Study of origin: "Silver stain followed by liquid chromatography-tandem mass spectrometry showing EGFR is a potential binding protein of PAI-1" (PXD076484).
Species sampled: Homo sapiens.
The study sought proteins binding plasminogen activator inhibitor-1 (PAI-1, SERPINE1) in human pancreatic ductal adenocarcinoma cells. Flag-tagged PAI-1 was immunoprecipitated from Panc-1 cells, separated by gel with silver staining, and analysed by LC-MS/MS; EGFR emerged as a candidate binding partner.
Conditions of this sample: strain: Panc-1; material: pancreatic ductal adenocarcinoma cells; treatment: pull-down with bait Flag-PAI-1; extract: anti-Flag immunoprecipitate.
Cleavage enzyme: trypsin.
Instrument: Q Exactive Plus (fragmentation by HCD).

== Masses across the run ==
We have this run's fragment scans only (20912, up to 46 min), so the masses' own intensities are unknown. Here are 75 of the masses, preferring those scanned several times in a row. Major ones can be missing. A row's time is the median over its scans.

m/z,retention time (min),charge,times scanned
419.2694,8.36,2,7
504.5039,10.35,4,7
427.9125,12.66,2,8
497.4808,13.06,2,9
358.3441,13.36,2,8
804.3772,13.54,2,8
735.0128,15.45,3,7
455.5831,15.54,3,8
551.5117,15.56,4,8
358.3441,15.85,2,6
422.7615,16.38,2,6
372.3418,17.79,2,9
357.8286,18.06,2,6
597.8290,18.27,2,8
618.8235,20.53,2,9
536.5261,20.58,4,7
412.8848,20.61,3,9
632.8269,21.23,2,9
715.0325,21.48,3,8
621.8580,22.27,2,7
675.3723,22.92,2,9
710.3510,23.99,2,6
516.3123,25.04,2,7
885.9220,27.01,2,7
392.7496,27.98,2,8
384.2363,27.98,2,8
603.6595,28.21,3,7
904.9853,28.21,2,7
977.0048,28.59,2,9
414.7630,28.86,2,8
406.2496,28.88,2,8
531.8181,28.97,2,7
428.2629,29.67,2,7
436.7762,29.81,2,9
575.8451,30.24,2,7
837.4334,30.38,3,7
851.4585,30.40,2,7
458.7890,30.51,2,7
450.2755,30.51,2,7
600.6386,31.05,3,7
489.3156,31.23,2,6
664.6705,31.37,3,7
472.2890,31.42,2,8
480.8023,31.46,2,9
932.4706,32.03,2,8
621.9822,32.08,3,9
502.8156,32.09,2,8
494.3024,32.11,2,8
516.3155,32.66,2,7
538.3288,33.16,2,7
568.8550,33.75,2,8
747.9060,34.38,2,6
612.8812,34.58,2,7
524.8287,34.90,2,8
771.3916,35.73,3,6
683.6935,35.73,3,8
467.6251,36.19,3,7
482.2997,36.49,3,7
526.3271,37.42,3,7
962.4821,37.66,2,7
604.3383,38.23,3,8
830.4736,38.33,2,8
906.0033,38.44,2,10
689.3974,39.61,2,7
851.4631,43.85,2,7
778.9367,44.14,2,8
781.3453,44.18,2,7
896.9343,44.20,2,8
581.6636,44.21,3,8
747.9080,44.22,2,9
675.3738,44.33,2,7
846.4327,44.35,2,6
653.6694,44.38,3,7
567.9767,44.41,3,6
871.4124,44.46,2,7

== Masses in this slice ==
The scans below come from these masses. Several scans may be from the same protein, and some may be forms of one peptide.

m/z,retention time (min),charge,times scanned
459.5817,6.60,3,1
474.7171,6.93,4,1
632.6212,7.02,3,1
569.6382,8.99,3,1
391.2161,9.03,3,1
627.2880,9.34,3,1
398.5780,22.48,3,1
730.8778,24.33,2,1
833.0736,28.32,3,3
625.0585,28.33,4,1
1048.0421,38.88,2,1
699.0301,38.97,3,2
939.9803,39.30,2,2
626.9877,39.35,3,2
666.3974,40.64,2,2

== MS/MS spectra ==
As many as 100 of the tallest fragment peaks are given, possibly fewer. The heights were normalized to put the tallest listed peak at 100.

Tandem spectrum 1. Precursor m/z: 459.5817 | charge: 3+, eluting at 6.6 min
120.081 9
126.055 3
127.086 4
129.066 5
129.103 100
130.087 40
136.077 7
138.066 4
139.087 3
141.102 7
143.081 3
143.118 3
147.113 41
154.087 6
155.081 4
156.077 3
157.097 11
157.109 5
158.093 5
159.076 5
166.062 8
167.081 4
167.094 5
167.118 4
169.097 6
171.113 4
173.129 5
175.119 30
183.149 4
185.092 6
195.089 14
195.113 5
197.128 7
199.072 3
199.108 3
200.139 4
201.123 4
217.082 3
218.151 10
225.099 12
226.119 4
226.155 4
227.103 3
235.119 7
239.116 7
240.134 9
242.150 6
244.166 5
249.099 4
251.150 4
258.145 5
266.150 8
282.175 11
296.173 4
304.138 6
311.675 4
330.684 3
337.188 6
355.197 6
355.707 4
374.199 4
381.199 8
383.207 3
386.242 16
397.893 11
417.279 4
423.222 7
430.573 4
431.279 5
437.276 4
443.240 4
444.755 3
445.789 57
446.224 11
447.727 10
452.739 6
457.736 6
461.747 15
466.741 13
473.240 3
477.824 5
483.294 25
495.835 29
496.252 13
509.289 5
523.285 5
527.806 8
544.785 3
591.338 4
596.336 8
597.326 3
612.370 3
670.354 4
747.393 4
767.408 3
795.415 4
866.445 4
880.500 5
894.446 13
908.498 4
ID: SHRPLSSEPPAAK
Probability correct: 99%
Other candidates: none in contention
Source protein: Alanine--tRNA ligase, mitochondrial (AARS2, Q5JTZ9)
What each peak is:
ion	m/z
y1-18	129.10
y1	147.11
y1-17	130.09
y5	483.29
y4	386.24
b8	894.45
b9^2+	496.25
b2	225.10
b8^2+	447.73
y2	218.15
internal PAA	240.13
internal PPA	266.15
b3	381.20
y5^2+	242.15
internal PPAA	337.19
a8	866.45
b5^2+	296.17
y2-17	201.12
b7-18^2+	374.20
b7-18	747.39
y12^3+	430.57
b5	591.34
y2-18	200.14
b7^2+	383.21
b6-18^2+	330.68
b10^2+	544.79

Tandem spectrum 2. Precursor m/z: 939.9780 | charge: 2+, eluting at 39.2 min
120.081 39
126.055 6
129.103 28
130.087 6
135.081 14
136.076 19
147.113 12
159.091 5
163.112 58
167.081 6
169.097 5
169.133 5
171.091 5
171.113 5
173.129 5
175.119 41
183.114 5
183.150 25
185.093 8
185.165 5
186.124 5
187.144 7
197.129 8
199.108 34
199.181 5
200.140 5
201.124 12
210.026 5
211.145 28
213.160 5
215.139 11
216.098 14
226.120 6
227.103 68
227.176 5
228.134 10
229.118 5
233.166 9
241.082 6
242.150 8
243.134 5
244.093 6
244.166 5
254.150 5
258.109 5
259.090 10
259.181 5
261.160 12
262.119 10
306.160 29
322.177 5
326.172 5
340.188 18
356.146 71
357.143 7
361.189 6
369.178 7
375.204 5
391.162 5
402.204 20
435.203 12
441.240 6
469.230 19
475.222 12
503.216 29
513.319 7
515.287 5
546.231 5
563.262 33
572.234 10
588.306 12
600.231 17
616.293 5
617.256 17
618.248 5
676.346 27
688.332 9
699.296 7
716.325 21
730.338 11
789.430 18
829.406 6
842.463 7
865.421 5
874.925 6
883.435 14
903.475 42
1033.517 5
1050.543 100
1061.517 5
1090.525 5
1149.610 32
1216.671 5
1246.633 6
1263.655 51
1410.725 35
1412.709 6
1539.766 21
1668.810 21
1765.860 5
ID: IPEEFNVFNLIQEMR
Probability correct: 99%
Other candidates: none in contention
Source protein: Tyrosine-protein phosphatase non-receptor type 12 (PTPN12, Q05209)
What each peak is:
ion	m/z
y8	1050.54
internal PEE	356.15
internal PE	227.10
y10	1263.66
y7	903.48
y1	175.12
immonium F	120.08
y11	1410.73
internal PE-28	199.11
y4	563.26
y9	1149.61
y2	306.16
internal PEEF	503.22
b2	211.15
y5	676.35
a2	183.15
y12	1539.77
internal PEEFNV	716.33
y13	1668.81
b4	469.23
y6	789.43
b3	340.19
internal PEEFN	617.26
y14^2+	883.44
y3	435.20
a5	588.31
b6	730.34
internal FN	262.12
internal NL	228.13
internal IQ	242.15
internal FNV	361.19
b7	829.41
y10-17	1246.63
y14-17^2+	874.93
y8-17	1033.52
b5	616.29
y14	1765.86
b3-18	322.18
internal EFN	391.16
internal NL-28	200.14
internal QE	258.11
y4-17	546.23
b9	1090.53
internal LI-28	199.18
internal LI	227.18
internal FNL	375.20

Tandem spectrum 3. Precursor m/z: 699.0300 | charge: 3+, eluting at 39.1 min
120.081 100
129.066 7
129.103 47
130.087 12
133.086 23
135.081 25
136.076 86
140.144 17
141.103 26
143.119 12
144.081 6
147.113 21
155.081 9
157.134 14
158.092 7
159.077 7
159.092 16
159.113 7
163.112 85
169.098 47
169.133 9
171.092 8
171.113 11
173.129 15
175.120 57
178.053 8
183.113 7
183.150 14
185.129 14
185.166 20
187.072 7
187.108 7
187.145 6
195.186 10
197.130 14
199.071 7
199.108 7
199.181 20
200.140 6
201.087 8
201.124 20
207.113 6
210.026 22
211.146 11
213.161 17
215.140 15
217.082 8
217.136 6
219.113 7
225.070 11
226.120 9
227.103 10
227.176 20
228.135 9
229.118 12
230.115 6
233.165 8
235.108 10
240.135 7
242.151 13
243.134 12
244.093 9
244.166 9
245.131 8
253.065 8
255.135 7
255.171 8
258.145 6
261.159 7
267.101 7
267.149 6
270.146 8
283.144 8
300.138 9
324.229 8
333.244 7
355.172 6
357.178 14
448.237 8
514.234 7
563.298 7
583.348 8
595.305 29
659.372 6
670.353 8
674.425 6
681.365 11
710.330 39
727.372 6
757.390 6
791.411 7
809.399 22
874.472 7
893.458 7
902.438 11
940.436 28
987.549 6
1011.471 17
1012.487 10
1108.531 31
ID: VLLQDFTGIPAMVDFAAMR
Probability correct: 99%
Other candidates: none in contention
Source protein: Iron-responsive element-binding protein 2 (IREB2, P48200)
What each peak is:
ion	m/z
immonium F	120.08
y1	175.12
y6	710.33
y10	1108.53
y5	595.31
y8	940.44
y7	809.40
a2	185.17
b2	213.16
y9	1011.47
internal LQD	357.18
internal PAM	300.14
y4	448.24
b8	874.47
y1-17	158.09
internal PAMVD	514.23
b9	987.55

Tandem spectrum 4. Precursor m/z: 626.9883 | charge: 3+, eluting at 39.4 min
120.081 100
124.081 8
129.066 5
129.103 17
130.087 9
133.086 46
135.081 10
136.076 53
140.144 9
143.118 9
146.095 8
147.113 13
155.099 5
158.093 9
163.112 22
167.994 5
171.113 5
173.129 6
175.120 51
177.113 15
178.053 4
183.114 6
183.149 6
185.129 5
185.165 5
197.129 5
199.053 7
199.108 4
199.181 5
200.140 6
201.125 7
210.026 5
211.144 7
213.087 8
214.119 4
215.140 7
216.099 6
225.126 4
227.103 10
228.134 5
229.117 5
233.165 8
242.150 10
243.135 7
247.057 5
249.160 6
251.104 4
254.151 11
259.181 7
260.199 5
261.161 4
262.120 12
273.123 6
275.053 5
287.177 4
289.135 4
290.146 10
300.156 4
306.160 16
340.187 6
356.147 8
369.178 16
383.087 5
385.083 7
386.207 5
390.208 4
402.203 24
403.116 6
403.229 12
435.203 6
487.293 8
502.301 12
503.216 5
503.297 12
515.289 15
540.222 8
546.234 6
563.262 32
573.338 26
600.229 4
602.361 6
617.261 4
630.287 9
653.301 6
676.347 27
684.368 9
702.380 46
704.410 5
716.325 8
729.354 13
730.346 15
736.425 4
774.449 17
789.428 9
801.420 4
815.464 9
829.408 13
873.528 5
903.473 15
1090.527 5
The same neutral mass as scan 2, in a different charge state and at about the same time. The peaks in common include that scan's b9, y1, y2, y3, y4, y5, y6 and y7.
ID: IPEEFNVFNLIQEMR
Probability correct: 99%
Other candidates: none in contention
Source protein: Tyrosine-protein phosphatase non-receptor type 12 (PTPN12, Q05209)
What each peak is:
ion	m/z
immonium F	120.08
y1	175.12
y4	563.26
y5	676.35
y2	306.16
y7	903.47
b6	730.35
b7	829.41
y6	789.43
y1-17	158.09
internal PEE	356.15
internal PEEFNV	716.33
b2	211.14
b3	340.19
a2	183.15
y3	435.20
y4-17	546.23
b9	1090.53
internal PEEF	503.22
y2-17	289.14
internal PEEFN	617.26
a7	801.42

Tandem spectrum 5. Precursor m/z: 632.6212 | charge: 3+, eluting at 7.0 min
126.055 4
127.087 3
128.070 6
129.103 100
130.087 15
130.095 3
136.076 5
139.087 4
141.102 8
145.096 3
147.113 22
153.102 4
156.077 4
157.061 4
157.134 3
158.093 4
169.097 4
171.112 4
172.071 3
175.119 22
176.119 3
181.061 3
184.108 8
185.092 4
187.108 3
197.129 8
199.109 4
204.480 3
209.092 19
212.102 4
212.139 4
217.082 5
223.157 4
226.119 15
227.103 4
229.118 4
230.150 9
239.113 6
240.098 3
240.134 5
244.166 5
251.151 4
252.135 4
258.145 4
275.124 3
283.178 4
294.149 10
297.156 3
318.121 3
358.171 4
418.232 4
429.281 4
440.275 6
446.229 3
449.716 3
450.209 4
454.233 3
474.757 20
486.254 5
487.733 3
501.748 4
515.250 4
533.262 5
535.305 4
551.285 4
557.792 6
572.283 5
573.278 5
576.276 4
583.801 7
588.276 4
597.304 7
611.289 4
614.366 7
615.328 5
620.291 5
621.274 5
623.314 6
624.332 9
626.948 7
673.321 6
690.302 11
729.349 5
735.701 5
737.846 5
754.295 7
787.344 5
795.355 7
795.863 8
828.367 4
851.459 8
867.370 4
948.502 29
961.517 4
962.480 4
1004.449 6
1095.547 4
ID: NKDEKYNHIDESEM(+15.99)K
Probability correct: 99%
Other candidates: none in contention
Source protein: Heat shock protein 105 kDa (HSPH1, Q92598)
What each peak is:
ion	m/z
y1-18	129.10
y1	147.11
y1-17	130.09
b2-17	226.12
y2	294.15
y2-64	230.15
b5-18	597.30
p-17^3+	626.95
y6	754.30
y8	1004.45
b10-18^2+	620.29
immonium Y	136.08
p-64^3+	611.29
y7	867.37
b8^2+	515.25
b3	358.17
y3^2+	212.10
y4-64	446.23

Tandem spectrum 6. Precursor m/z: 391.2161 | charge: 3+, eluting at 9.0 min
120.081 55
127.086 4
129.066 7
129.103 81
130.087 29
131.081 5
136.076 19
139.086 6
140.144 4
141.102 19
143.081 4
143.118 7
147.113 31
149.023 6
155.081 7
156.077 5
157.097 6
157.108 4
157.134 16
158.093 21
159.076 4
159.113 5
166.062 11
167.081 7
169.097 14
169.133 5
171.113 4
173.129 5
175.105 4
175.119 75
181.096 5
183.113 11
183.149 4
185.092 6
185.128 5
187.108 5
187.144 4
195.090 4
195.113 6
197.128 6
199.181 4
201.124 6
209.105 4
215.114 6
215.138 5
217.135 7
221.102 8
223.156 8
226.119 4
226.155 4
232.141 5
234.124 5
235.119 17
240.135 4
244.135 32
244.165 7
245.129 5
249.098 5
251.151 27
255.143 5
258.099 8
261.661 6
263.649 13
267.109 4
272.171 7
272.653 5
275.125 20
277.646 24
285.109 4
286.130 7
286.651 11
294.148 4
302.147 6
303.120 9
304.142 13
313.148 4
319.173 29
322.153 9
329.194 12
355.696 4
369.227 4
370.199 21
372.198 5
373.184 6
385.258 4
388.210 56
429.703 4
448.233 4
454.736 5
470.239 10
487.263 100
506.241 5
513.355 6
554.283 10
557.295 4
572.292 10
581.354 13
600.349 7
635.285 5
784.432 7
ID: IHHPSLPASGR
Probability correct: 99%
Other candidates: none in contention
Source protein: Tapasin (TAPBP, O15533)
What each peak is:
ion	m/z
y5	487.26
y1	175.12
b3	388.21
y5^2+	244.14
y3	319.17
b2	251.15
b5-18^2+	277.65
y1-17	158.09
b3-18	370.20
internal HH	275.13
internal PA-28	141.10
internal HP	235.12
internal PA	169.10
internal HPS-18	304.14
internal SL-18	183.11
b5^2+	286.65
b5-18	554.28
y5-17	470.24
b5	572.29
internal HPS	322.15
a2	223.16
internal PS-18	167.08
y6	600.35
y8	784.43
y3-17	302.15
y4-17	373.18
internal PS-28	157.10
internal PS	185.09
y2-17	215.11
internal SL	201.12
y2	232.14
internal SL-28	173.13
internal AS-28	131.08
y4-18	372.20
y1-18	157.11
internal AS	159.08

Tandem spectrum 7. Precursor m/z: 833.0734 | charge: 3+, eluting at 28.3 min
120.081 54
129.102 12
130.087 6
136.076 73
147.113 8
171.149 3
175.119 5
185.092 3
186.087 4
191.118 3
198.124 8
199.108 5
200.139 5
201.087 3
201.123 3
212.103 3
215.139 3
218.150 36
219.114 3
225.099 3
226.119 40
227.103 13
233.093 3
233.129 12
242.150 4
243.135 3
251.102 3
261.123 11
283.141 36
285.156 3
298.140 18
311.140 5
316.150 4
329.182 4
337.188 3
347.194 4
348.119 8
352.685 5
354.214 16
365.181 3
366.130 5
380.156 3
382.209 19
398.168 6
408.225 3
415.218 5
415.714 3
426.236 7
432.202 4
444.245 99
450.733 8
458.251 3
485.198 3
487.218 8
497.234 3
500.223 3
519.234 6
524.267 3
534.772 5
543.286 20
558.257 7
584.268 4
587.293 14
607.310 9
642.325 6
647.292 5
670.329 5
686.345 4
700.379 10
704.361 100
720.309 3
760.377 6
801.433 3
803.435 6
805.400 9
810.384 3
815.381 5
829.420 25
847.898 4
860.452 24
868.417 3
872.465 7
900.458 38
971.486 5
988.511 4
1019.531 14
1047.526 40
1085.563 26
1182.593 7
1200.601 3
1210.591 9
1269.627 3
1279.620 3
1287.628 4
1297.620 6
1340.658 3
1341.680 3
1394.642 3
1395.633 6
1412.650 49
ID: RGPFELEAFYSDPQGVPYPEAK
Probability correct: 99%
Other candidates: none in contention
Source protein: Heat shock protein 105 kDa (HSPH1, Q92598)
What each peak is:
ion	m/z
y6	704.36
y4	444.25
immonium Y	136.08
immonium F	120.08
b12	1412.65
internal PQ	226.12
b9	1047.53
b8	900.46
internal PQG	283.14
y2	218.15
y10	1085.56
b7	829.42
y8	860.45
y10^2+	543.29
internal PQGV	382.21
internal PEA	298.14
a9	1019.53
b5	587.29
internal PE	227.10
y1-18	129.10
internal PY-28	233.13
internal PY	261.12
b6	700.38
b10	1210.59
y5	607.31
internal PQ-28	198.12
y1	147.11
internal PYPE	487.22
internal YSD-18	348.12
b8^2+	450.73
y4-18	426.24
a8	872.47
internal PYPEA	558.26
a10	1182.59
y7	803.44
internal PQGVPY	642.33
b11	1297.62
y1-17	130.09
b12-17	1395.63
internal FYS	398.17
y9-17	971.49
internal YSD	366.13
b7^2+	415.22
internal PE-28	199.11
y2-18	200.14
y6^2+	352.69
internal FY	311.14
y10-17^2+	534.77
y3-18	329.18
y6-18	686.35
y12	1287.63
y9	988.51
b15^2+	847.90
internal QG	186.09
y3	347.19
a11	1269.63
b12-18	1394.64
internal QGV	285.16
b4	458.25
internal YS	251.10
y2-17	201.12
b9^2+	524.27
internal EL	243.14
internal YS-18	233.09
internal AF-28	191.12
internal EL-28	215.14
internal AF	219.11
b11-18	1279.62
internal EA	201.09
b14-18^2+	810.38
y11	1200.60

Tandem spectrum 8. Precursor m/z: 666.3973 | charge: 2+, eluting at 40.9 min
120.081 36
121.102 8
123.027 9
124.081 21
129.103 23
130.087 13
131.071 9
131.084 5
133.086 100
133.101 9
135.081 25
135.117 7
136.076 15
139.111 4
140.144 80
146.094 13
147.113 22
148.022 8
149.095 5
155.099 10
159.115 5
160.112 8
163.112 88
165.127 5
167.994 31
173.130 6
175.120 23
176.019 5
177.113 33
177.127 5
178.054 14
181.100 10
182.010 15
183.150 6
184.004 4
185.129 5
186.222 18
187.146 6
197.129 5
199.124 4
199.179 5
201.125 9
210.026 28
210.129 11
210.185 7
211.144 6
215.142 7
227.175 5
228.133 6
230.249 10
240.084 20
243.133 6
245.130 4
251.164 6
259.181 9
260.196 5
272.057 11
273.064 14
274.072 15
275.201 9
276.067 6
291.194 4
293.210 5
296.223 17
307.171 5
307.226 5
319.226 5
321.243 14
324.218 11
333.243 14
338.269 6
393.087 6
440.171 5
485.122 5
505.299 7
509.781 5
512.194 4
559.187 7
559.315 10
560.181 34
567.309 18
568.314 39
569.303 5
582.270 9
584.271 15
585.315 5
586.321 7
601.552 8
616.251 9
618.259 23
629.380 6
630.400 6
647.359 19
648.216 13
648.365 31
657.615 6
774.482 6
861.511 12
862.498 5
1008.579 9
ID: no confident match

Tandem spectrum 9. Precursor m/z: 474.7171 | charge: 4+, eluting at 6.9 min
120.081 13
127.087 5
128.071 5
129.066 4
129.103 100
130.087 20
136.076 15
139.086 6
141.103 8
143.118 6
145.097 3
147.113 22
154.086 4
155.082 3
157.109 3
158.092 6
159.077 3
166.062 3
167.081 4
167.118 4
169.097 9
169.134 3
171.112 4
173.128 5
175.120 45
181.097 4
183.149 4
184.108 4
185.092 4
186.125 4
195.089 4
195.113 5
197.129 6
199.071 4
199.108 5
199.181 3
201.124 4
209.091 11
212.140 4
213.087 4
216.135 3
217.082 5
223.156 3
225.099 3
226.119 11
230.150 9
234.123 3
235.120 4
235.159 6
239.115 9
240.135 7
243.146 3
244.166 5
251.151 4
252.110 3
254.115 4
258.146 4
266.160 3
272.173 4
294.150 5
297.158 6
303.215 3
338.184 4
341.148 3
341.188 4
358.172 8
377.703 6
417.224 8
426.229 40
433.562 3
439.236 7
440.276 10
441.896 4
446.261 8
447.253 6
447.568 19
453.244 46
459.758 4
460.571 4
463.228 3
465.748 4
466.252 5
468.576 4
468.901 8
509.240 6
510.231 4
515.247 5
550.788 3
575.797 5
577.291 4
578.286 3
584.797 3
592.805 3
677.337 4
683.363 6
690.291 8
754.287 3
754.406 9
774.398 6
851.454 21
Same neutral mass as scan 5, in a different charge state and at about the same time. The peaks in common include that scan's b3, b8^2+, y1, y2 and y6.
ID: NKDEKYNHIDESEM(+15.99)K
Probability correct: 90%
Other candidates: none in contention
Source protein: Heat shock protein 105 kDa (HSPH1, Q92598)
What each peak is:
ion	m/z
y1-18	129.10
y1	147.11
y1-17	130.09
immonium Y	136.08
b2-17	226.12
y2-64	230.15
b3	358.17
y2	294.15
b8^2+	515.25
y4	510.23
b2	243.15
b3-17	341.15
y6	754.29

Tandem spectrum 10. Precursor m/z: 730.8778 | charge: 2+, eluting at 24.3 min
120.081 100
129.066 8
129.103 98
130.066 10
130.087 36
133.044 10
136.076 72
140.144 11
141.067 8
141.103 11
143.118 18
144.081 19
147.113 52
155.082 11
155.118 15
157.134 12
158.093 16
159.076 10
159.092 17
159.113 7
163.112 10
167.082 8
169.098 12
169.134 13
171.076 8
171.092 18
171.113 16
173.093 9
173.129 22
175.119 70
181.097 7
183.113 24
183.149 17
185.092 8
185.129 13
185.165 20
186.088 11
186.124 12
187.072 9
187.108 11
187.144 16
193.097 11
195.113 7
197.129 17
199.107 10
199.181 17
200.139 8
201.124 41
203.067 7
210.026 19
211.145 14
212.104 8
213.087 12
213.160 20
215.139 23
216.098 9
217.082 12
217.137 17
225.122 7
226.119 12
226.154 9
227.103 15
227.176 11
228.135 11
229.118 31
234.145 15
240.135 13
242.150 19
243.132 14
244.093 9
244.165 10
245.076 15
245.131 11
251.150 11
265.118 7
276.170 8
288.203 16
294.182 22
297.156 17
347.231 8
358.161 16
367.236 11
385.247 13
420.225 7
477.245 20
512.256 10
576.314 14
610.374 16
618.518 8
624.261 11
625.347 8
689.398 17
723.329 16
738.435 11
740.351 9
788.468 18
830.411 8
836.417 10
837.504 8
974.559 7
ID: VEEEHVILSMFK
Probability correct: 99%
Other candidates: none in contention
Source protein: Iron-responsive element-binding protein 2 (IREB2, P48200)
What each peak is:
ion	m/z
immonium F	120.08
y1-18	129.10
y1	147.11
a2	201.12
y1-17	130.09
b2	229.12
y2	294.18
b3	358.16
b6	723.33
b5	624.26
y6	738.44
y4	512.26
b7	836.42
y5	625.35
y7	837.50
y2-18	276.17
y8	974.56

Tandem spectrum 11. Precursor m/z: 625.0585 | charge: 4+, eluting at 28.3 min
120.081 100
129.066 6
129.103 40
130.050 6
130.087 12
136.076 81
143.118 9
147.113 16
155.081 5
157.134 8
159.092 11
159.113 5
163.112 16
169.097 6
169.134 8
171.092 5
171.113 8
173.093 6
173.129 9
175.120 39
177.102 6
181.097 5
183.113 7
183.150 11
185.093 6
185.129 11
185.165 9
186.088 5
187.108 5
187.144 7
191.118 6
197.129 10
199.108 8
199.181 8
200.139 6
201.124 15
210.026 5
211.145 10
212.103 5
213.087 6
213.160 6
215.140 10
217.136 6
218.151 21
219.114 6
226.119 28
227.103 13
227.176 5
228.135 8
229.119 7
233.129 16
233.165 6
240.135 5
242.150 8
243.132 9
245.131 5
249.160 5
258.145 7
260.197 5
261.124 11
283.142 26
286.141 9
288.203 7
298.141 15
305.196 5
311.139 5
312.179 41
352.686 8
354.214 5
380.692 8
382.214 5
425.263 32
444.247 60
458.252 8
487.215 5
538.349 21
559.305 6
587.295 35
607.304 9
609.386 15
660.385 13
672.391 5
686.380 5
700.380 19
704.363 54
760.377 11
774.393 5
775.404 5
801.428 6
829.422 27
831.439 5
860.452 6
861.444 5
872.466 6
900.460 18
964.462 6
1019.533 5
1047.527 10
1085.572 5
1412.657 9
Same neutral mass as scan 7, in a different charge state and at about the same time. Recurring here: scan 7's y1, y2, y4, y5, y6, y6^2+, y8 and y10.
ID: RGPFELEAFYSDPQGVPYPEAK
Probability correct: 99%
Other candidates: none in contention
Source protein: Heat shock protein 105 kDa (HSPH1, Q92598)
What each peak is:
ion	m/z
immonium F	120.08
immonium Y	136.08
y4	444.25
y6	704.36
y1-18	129.10
b5	587.30
internal PQ	226.12
b7	829.42
internal PQG	283.14
y2	218.15
b6	700.38
b8	900.46
y1	147.11
internal PY-28	233.13
y2-17	201.12
internal PEA	298.14
internal PE	227.10
y1-17	130.09
internal PY	261.12
b9	1047.53
internal VP	197.13
y5	607.30
b12	1412.66
b4	458.25
y6^2+	352.69
internal VP-28	169.13
internal PE-28	199.11
internal PF-28	217.14
a7	801.43
y8	860.45
y2-18	200.14
a8	872.47
internal DP	213.09
internal AF-28	191.12
internal DP-28	185.09
internal AF	219.11
internal GP	155.08
internal PF	245.13
y10	1085.57
a9	1019.53
internal FY	311.14
internal QG	186.09

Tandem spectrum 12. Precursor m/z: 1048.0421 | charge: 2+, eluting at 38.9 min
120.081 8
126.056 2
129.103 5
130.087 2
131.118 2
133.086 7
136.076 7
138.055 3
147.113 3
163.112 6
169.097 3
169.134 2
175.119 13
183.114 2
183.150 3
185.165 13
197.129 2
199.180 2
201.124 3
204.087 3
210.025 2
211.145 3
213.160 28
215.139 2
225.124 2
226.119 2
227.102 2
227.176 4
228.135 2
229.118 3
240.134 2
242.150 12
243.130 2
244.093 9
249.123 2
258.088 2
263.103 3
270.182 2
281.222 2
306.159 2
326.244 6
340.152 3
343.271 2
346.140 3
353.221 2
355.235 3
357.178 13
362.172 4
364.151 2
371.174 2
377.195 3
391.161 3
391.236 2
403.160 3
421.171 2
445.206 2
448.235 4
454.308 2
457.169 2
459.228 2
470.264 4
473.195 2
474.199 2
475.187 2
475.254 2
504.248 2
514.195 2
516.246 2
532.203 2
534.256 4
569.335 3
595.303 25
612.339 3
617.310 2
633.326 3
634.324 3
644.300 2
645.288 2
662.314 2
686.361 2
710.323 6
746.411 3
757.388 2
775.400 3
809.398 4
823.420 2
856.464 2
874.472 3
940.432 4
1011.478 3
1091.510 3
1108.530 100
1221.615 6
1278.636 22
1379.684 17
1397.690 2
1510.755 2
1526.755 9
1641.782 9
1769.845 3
Same neutral mass as scan 3, at another charge and at about the same time. Shared peaks include scan 3's b8, y1, y4, y5, y7, y8, y9 and y10.
ID: VLLQDFTGIPAMVDFAAMR
Probability correct: 99%
Other candidates: none in contention
Source protein: Iron-responsive element-binding protein 2 (IREB2, P48200)
What each peak is:
ion	m/z
y10	1108.53
b2	213.16
y5	595.30
y12	1278.64
y13	1379.68
internal LQD	357.18
a2	185.17
y1	175.12
internal LQ	242.15
y15	1641.78
y14	1526.76
internal QD	244.09
immonium F	120.08
y11	1221.62
b3	326.24
internal LL	227.18
internal LLQD	470.26
y8	940.43
y4	448.24
internal VDF	362.17
y7	809.40
internal PA	169.10
internal QDF	391.16
b5	569.34
y10-17	1091.51
y3	377.20
internal LLQ	355.24
b8	874.47
internal DFT-18	346.14
internal DF	263.10
internal IP-28	183.15
y9	1011.48
y16	1769.85
internal IP	211.15
b8-18	856.46
internal DFTG	421.17
internal DFT	364.15
internal LQDF	504.25
internal LL-28	199.18
b4	454.31
y2	306.16
internal FT	249.12

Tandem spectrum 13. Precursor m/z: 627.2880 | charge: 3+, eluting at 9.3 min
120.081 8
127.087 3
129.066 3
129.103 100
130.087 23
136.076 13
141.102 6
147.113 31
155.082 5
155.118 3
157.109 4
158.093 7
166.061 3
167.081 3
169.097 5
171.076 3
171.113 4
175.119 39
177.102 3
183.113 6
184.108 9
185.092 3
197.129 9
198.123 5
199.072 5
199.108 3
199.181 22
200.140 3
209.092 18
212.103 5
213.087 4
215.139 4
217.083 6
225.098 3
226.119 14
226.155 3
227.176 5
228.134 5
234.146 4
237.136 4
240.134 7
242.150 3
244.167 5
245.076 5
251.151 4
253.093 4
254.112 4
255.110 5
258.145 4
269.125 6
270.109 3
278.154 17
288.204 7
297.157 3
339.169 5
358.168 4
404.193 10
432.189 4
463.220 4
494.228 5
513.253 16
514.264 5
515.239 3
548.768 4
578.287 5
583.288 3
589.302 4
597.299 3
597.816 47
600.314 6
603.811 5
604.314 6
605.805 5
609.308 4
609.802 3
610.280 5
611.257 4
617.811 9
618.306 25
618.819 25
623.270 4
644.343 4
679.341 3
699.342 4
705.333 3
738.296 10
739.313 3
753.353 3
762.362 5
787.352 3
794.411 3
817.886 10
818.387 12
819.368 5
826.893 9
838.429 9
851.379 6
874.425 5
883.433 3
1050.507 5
Compared with scan 9, this peptide measures about 16.00 Da lighter. The peaks in common include that scan's b3, b8^2+ and y1. Moved by the same mass: scan 9's y2 to 278.15, y4 to 494.23, y6 to 738.30.
ID: NKDEKYNHIDESEMK
Probability correct: 99%
Other candidates: none in contention
Source protein: Heat shock protein 105 kDa (HSPH1, Q92598)
What each peak is:
ion	m/z
y1-18	129.10
y1	147.11
y1-17	130.09
y2	278.15
b2-17	226.12
immonium Y	136.08
y6	738.30
y7	851.38
y13^2+	819.37
y4	494.23
b3	358.17
y5	623.27
b5-18	597.30
b8^2+	515.24
b3-17^2+	171.08

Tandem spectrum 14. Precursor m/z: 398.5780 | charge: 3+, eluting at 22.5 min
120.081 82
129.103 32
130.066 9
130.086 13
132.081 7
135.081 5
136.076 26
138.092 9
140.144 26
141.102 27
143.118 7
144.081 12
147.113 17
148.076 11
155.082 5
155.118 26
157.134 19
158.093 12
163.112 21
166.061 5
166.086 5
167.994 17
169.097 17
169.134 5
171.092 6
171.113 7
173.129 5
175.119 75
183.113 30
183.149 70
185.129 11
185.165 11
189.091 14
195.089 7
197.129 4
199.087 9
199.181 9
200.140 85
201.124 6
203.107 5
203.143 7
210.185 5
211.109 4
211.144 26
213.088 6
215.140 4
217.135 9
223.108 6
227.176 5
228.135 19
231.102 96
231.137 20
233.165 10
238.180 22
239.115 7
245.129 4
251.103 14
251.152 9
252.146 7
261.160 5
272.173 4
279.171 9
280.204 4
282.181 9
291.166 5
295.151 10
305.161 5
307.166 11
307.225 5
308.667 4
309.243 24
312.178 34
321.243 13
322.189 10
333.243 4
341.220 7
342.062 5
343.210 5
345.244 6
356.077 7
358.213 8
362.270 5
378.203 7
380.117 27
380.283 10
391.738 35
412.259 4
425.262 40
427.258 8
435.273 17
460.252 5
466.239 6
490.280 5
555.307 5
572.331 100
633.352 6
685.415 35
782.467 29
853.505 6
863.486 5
ID: NLIAPIFLHR
Probability correct: 99%
Other candidates: none in contention
Source protein: Polycomb protein SUZ12 (SUZ12, Q15022)
What each peak is:
ion	m/z
y4	572.33
a2	200.14
immonium F	120.08
y1	175.12
y3	425.26
y6^2+	391.74
y5	685.42
y2	312.18
y6	782.47
b2	228.14
y1-17	158.09
y2-17	295.15
internal IAP	282.18
y7^2+	427.26
internal PIF	358.21
b3	341.22
y7	853.51
y5^2+	343.21
y4-17	555.31
b2-17	211.11
b4	412.26

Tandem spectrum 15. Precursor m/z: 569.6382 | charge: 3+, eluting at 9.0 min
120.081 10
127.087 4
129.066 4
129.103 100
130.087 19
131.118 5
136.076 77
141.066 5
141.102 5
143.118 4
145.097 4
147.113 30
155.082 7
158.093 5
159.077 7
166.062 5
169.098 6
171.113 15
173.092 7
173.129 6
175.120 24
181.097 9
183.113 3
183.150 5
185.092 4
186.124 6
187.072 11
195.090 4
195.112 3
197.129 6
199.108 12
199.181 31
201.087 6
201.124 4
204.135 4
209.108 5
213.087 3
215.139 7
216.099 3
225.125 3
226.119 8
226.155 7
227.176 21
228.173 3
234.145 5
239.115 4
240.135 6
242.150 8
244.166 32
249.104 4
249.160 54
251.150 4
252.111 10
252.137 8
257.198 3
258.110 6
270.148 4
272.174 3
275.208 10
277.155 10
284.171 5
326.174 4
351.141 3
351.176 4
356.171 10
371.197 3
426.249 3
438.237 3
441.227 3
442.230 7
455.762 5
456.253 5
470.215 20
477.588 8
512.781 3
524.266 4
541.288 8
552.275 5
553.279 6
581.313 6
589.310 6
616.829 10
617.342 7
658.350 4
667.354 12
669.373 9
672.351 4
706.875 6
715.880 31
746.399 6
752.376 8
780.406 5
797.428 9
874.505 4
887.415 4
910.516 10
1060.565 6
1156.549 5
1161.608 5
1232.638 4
ID: IYPTATGEKEENVKK
Probability correct: 99%
Other candidates: none in contention
Source protein: Tyrosine-protein phosphatase non-receptor type 12 (PTPN12, Q05209)
What each peak is:
ion	m/z
y1-18	129.10
immonium Y	136.08
a2	249.16
y13^2+	715.88
y1	147.11
y1-17	130.09
y12^2+	667.35
y2	275.21
b2	277.16
y11^2+	616.83
y13^3+	477.59
internal PTA-18	252.14
y13-18^2+	706.88
y10^2+	581.31
y9	1060.57
y6	746.40
y10	1161.61
y7	874.51
internal PTA	270.15
y12-18^2+	658.35
y2-18	257.20

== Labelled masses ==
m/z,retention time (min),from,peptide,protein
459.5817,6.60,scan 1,SHRPLSSEPPAAK,AARS2
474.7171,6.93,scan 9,NKDEKYNHIDESEM(+15.99)K,HSPH1
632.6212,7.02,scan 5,NKDEKYNHIDESEM(+15.99)K,HSPH1
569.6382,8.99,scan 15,IYPTATGEKEENVKK,PTPN12
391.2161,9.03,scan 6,IHHPSLPASGR,TAPBP
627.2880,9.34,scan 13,NKDEKYNHIDESEMK,HSPH1
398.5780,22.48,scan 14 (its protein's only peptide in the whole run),NLIAPIFLHR,SUZ12 (rests on one peptide)
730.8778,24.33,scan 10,VEEEHVILSMFK,IREB2
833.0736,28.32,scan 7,RGPFELEAFYSDPQGVPYPEAK,HSPH1
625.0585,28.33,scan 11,RGPFELEAFYSDPQGVPYPEAK,HSPH1
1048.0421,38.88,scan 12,VLLQDFTGIPAMVDFAAMR,IREB2
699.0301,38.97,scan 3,VLLQDFTGIPAMVDFAAMR,IREB2
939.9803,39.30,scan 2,IPEEFNVFNLIQEMR,PTPN12
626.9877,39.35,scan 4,IPEEFNVFNLIQEMR,PTPN12
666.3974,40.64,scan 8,unknown,-

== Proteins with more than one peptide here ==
- Scans 2, 4 and 15: 2 peptides of Tyrosine-protein phosphatase non-receptor type 12 (PTPN12, Q05209). These scans cover residues 47-61 and 256-270 of its 780 residues.
- Scans 3, 10 and 12: 2 peptides of Iron-responsive element-binding protein 2 (IREB2, P48200). These scans cover residues 85-103 and 674-685 of its 963 residues.
- Scans 5, 7, 9, 11 and 13: 2 peptides of Heat shock protein 105 kDa (HSPH1, Q92598). These scans cover residues 437-458 and 735-749 of its 858 residues.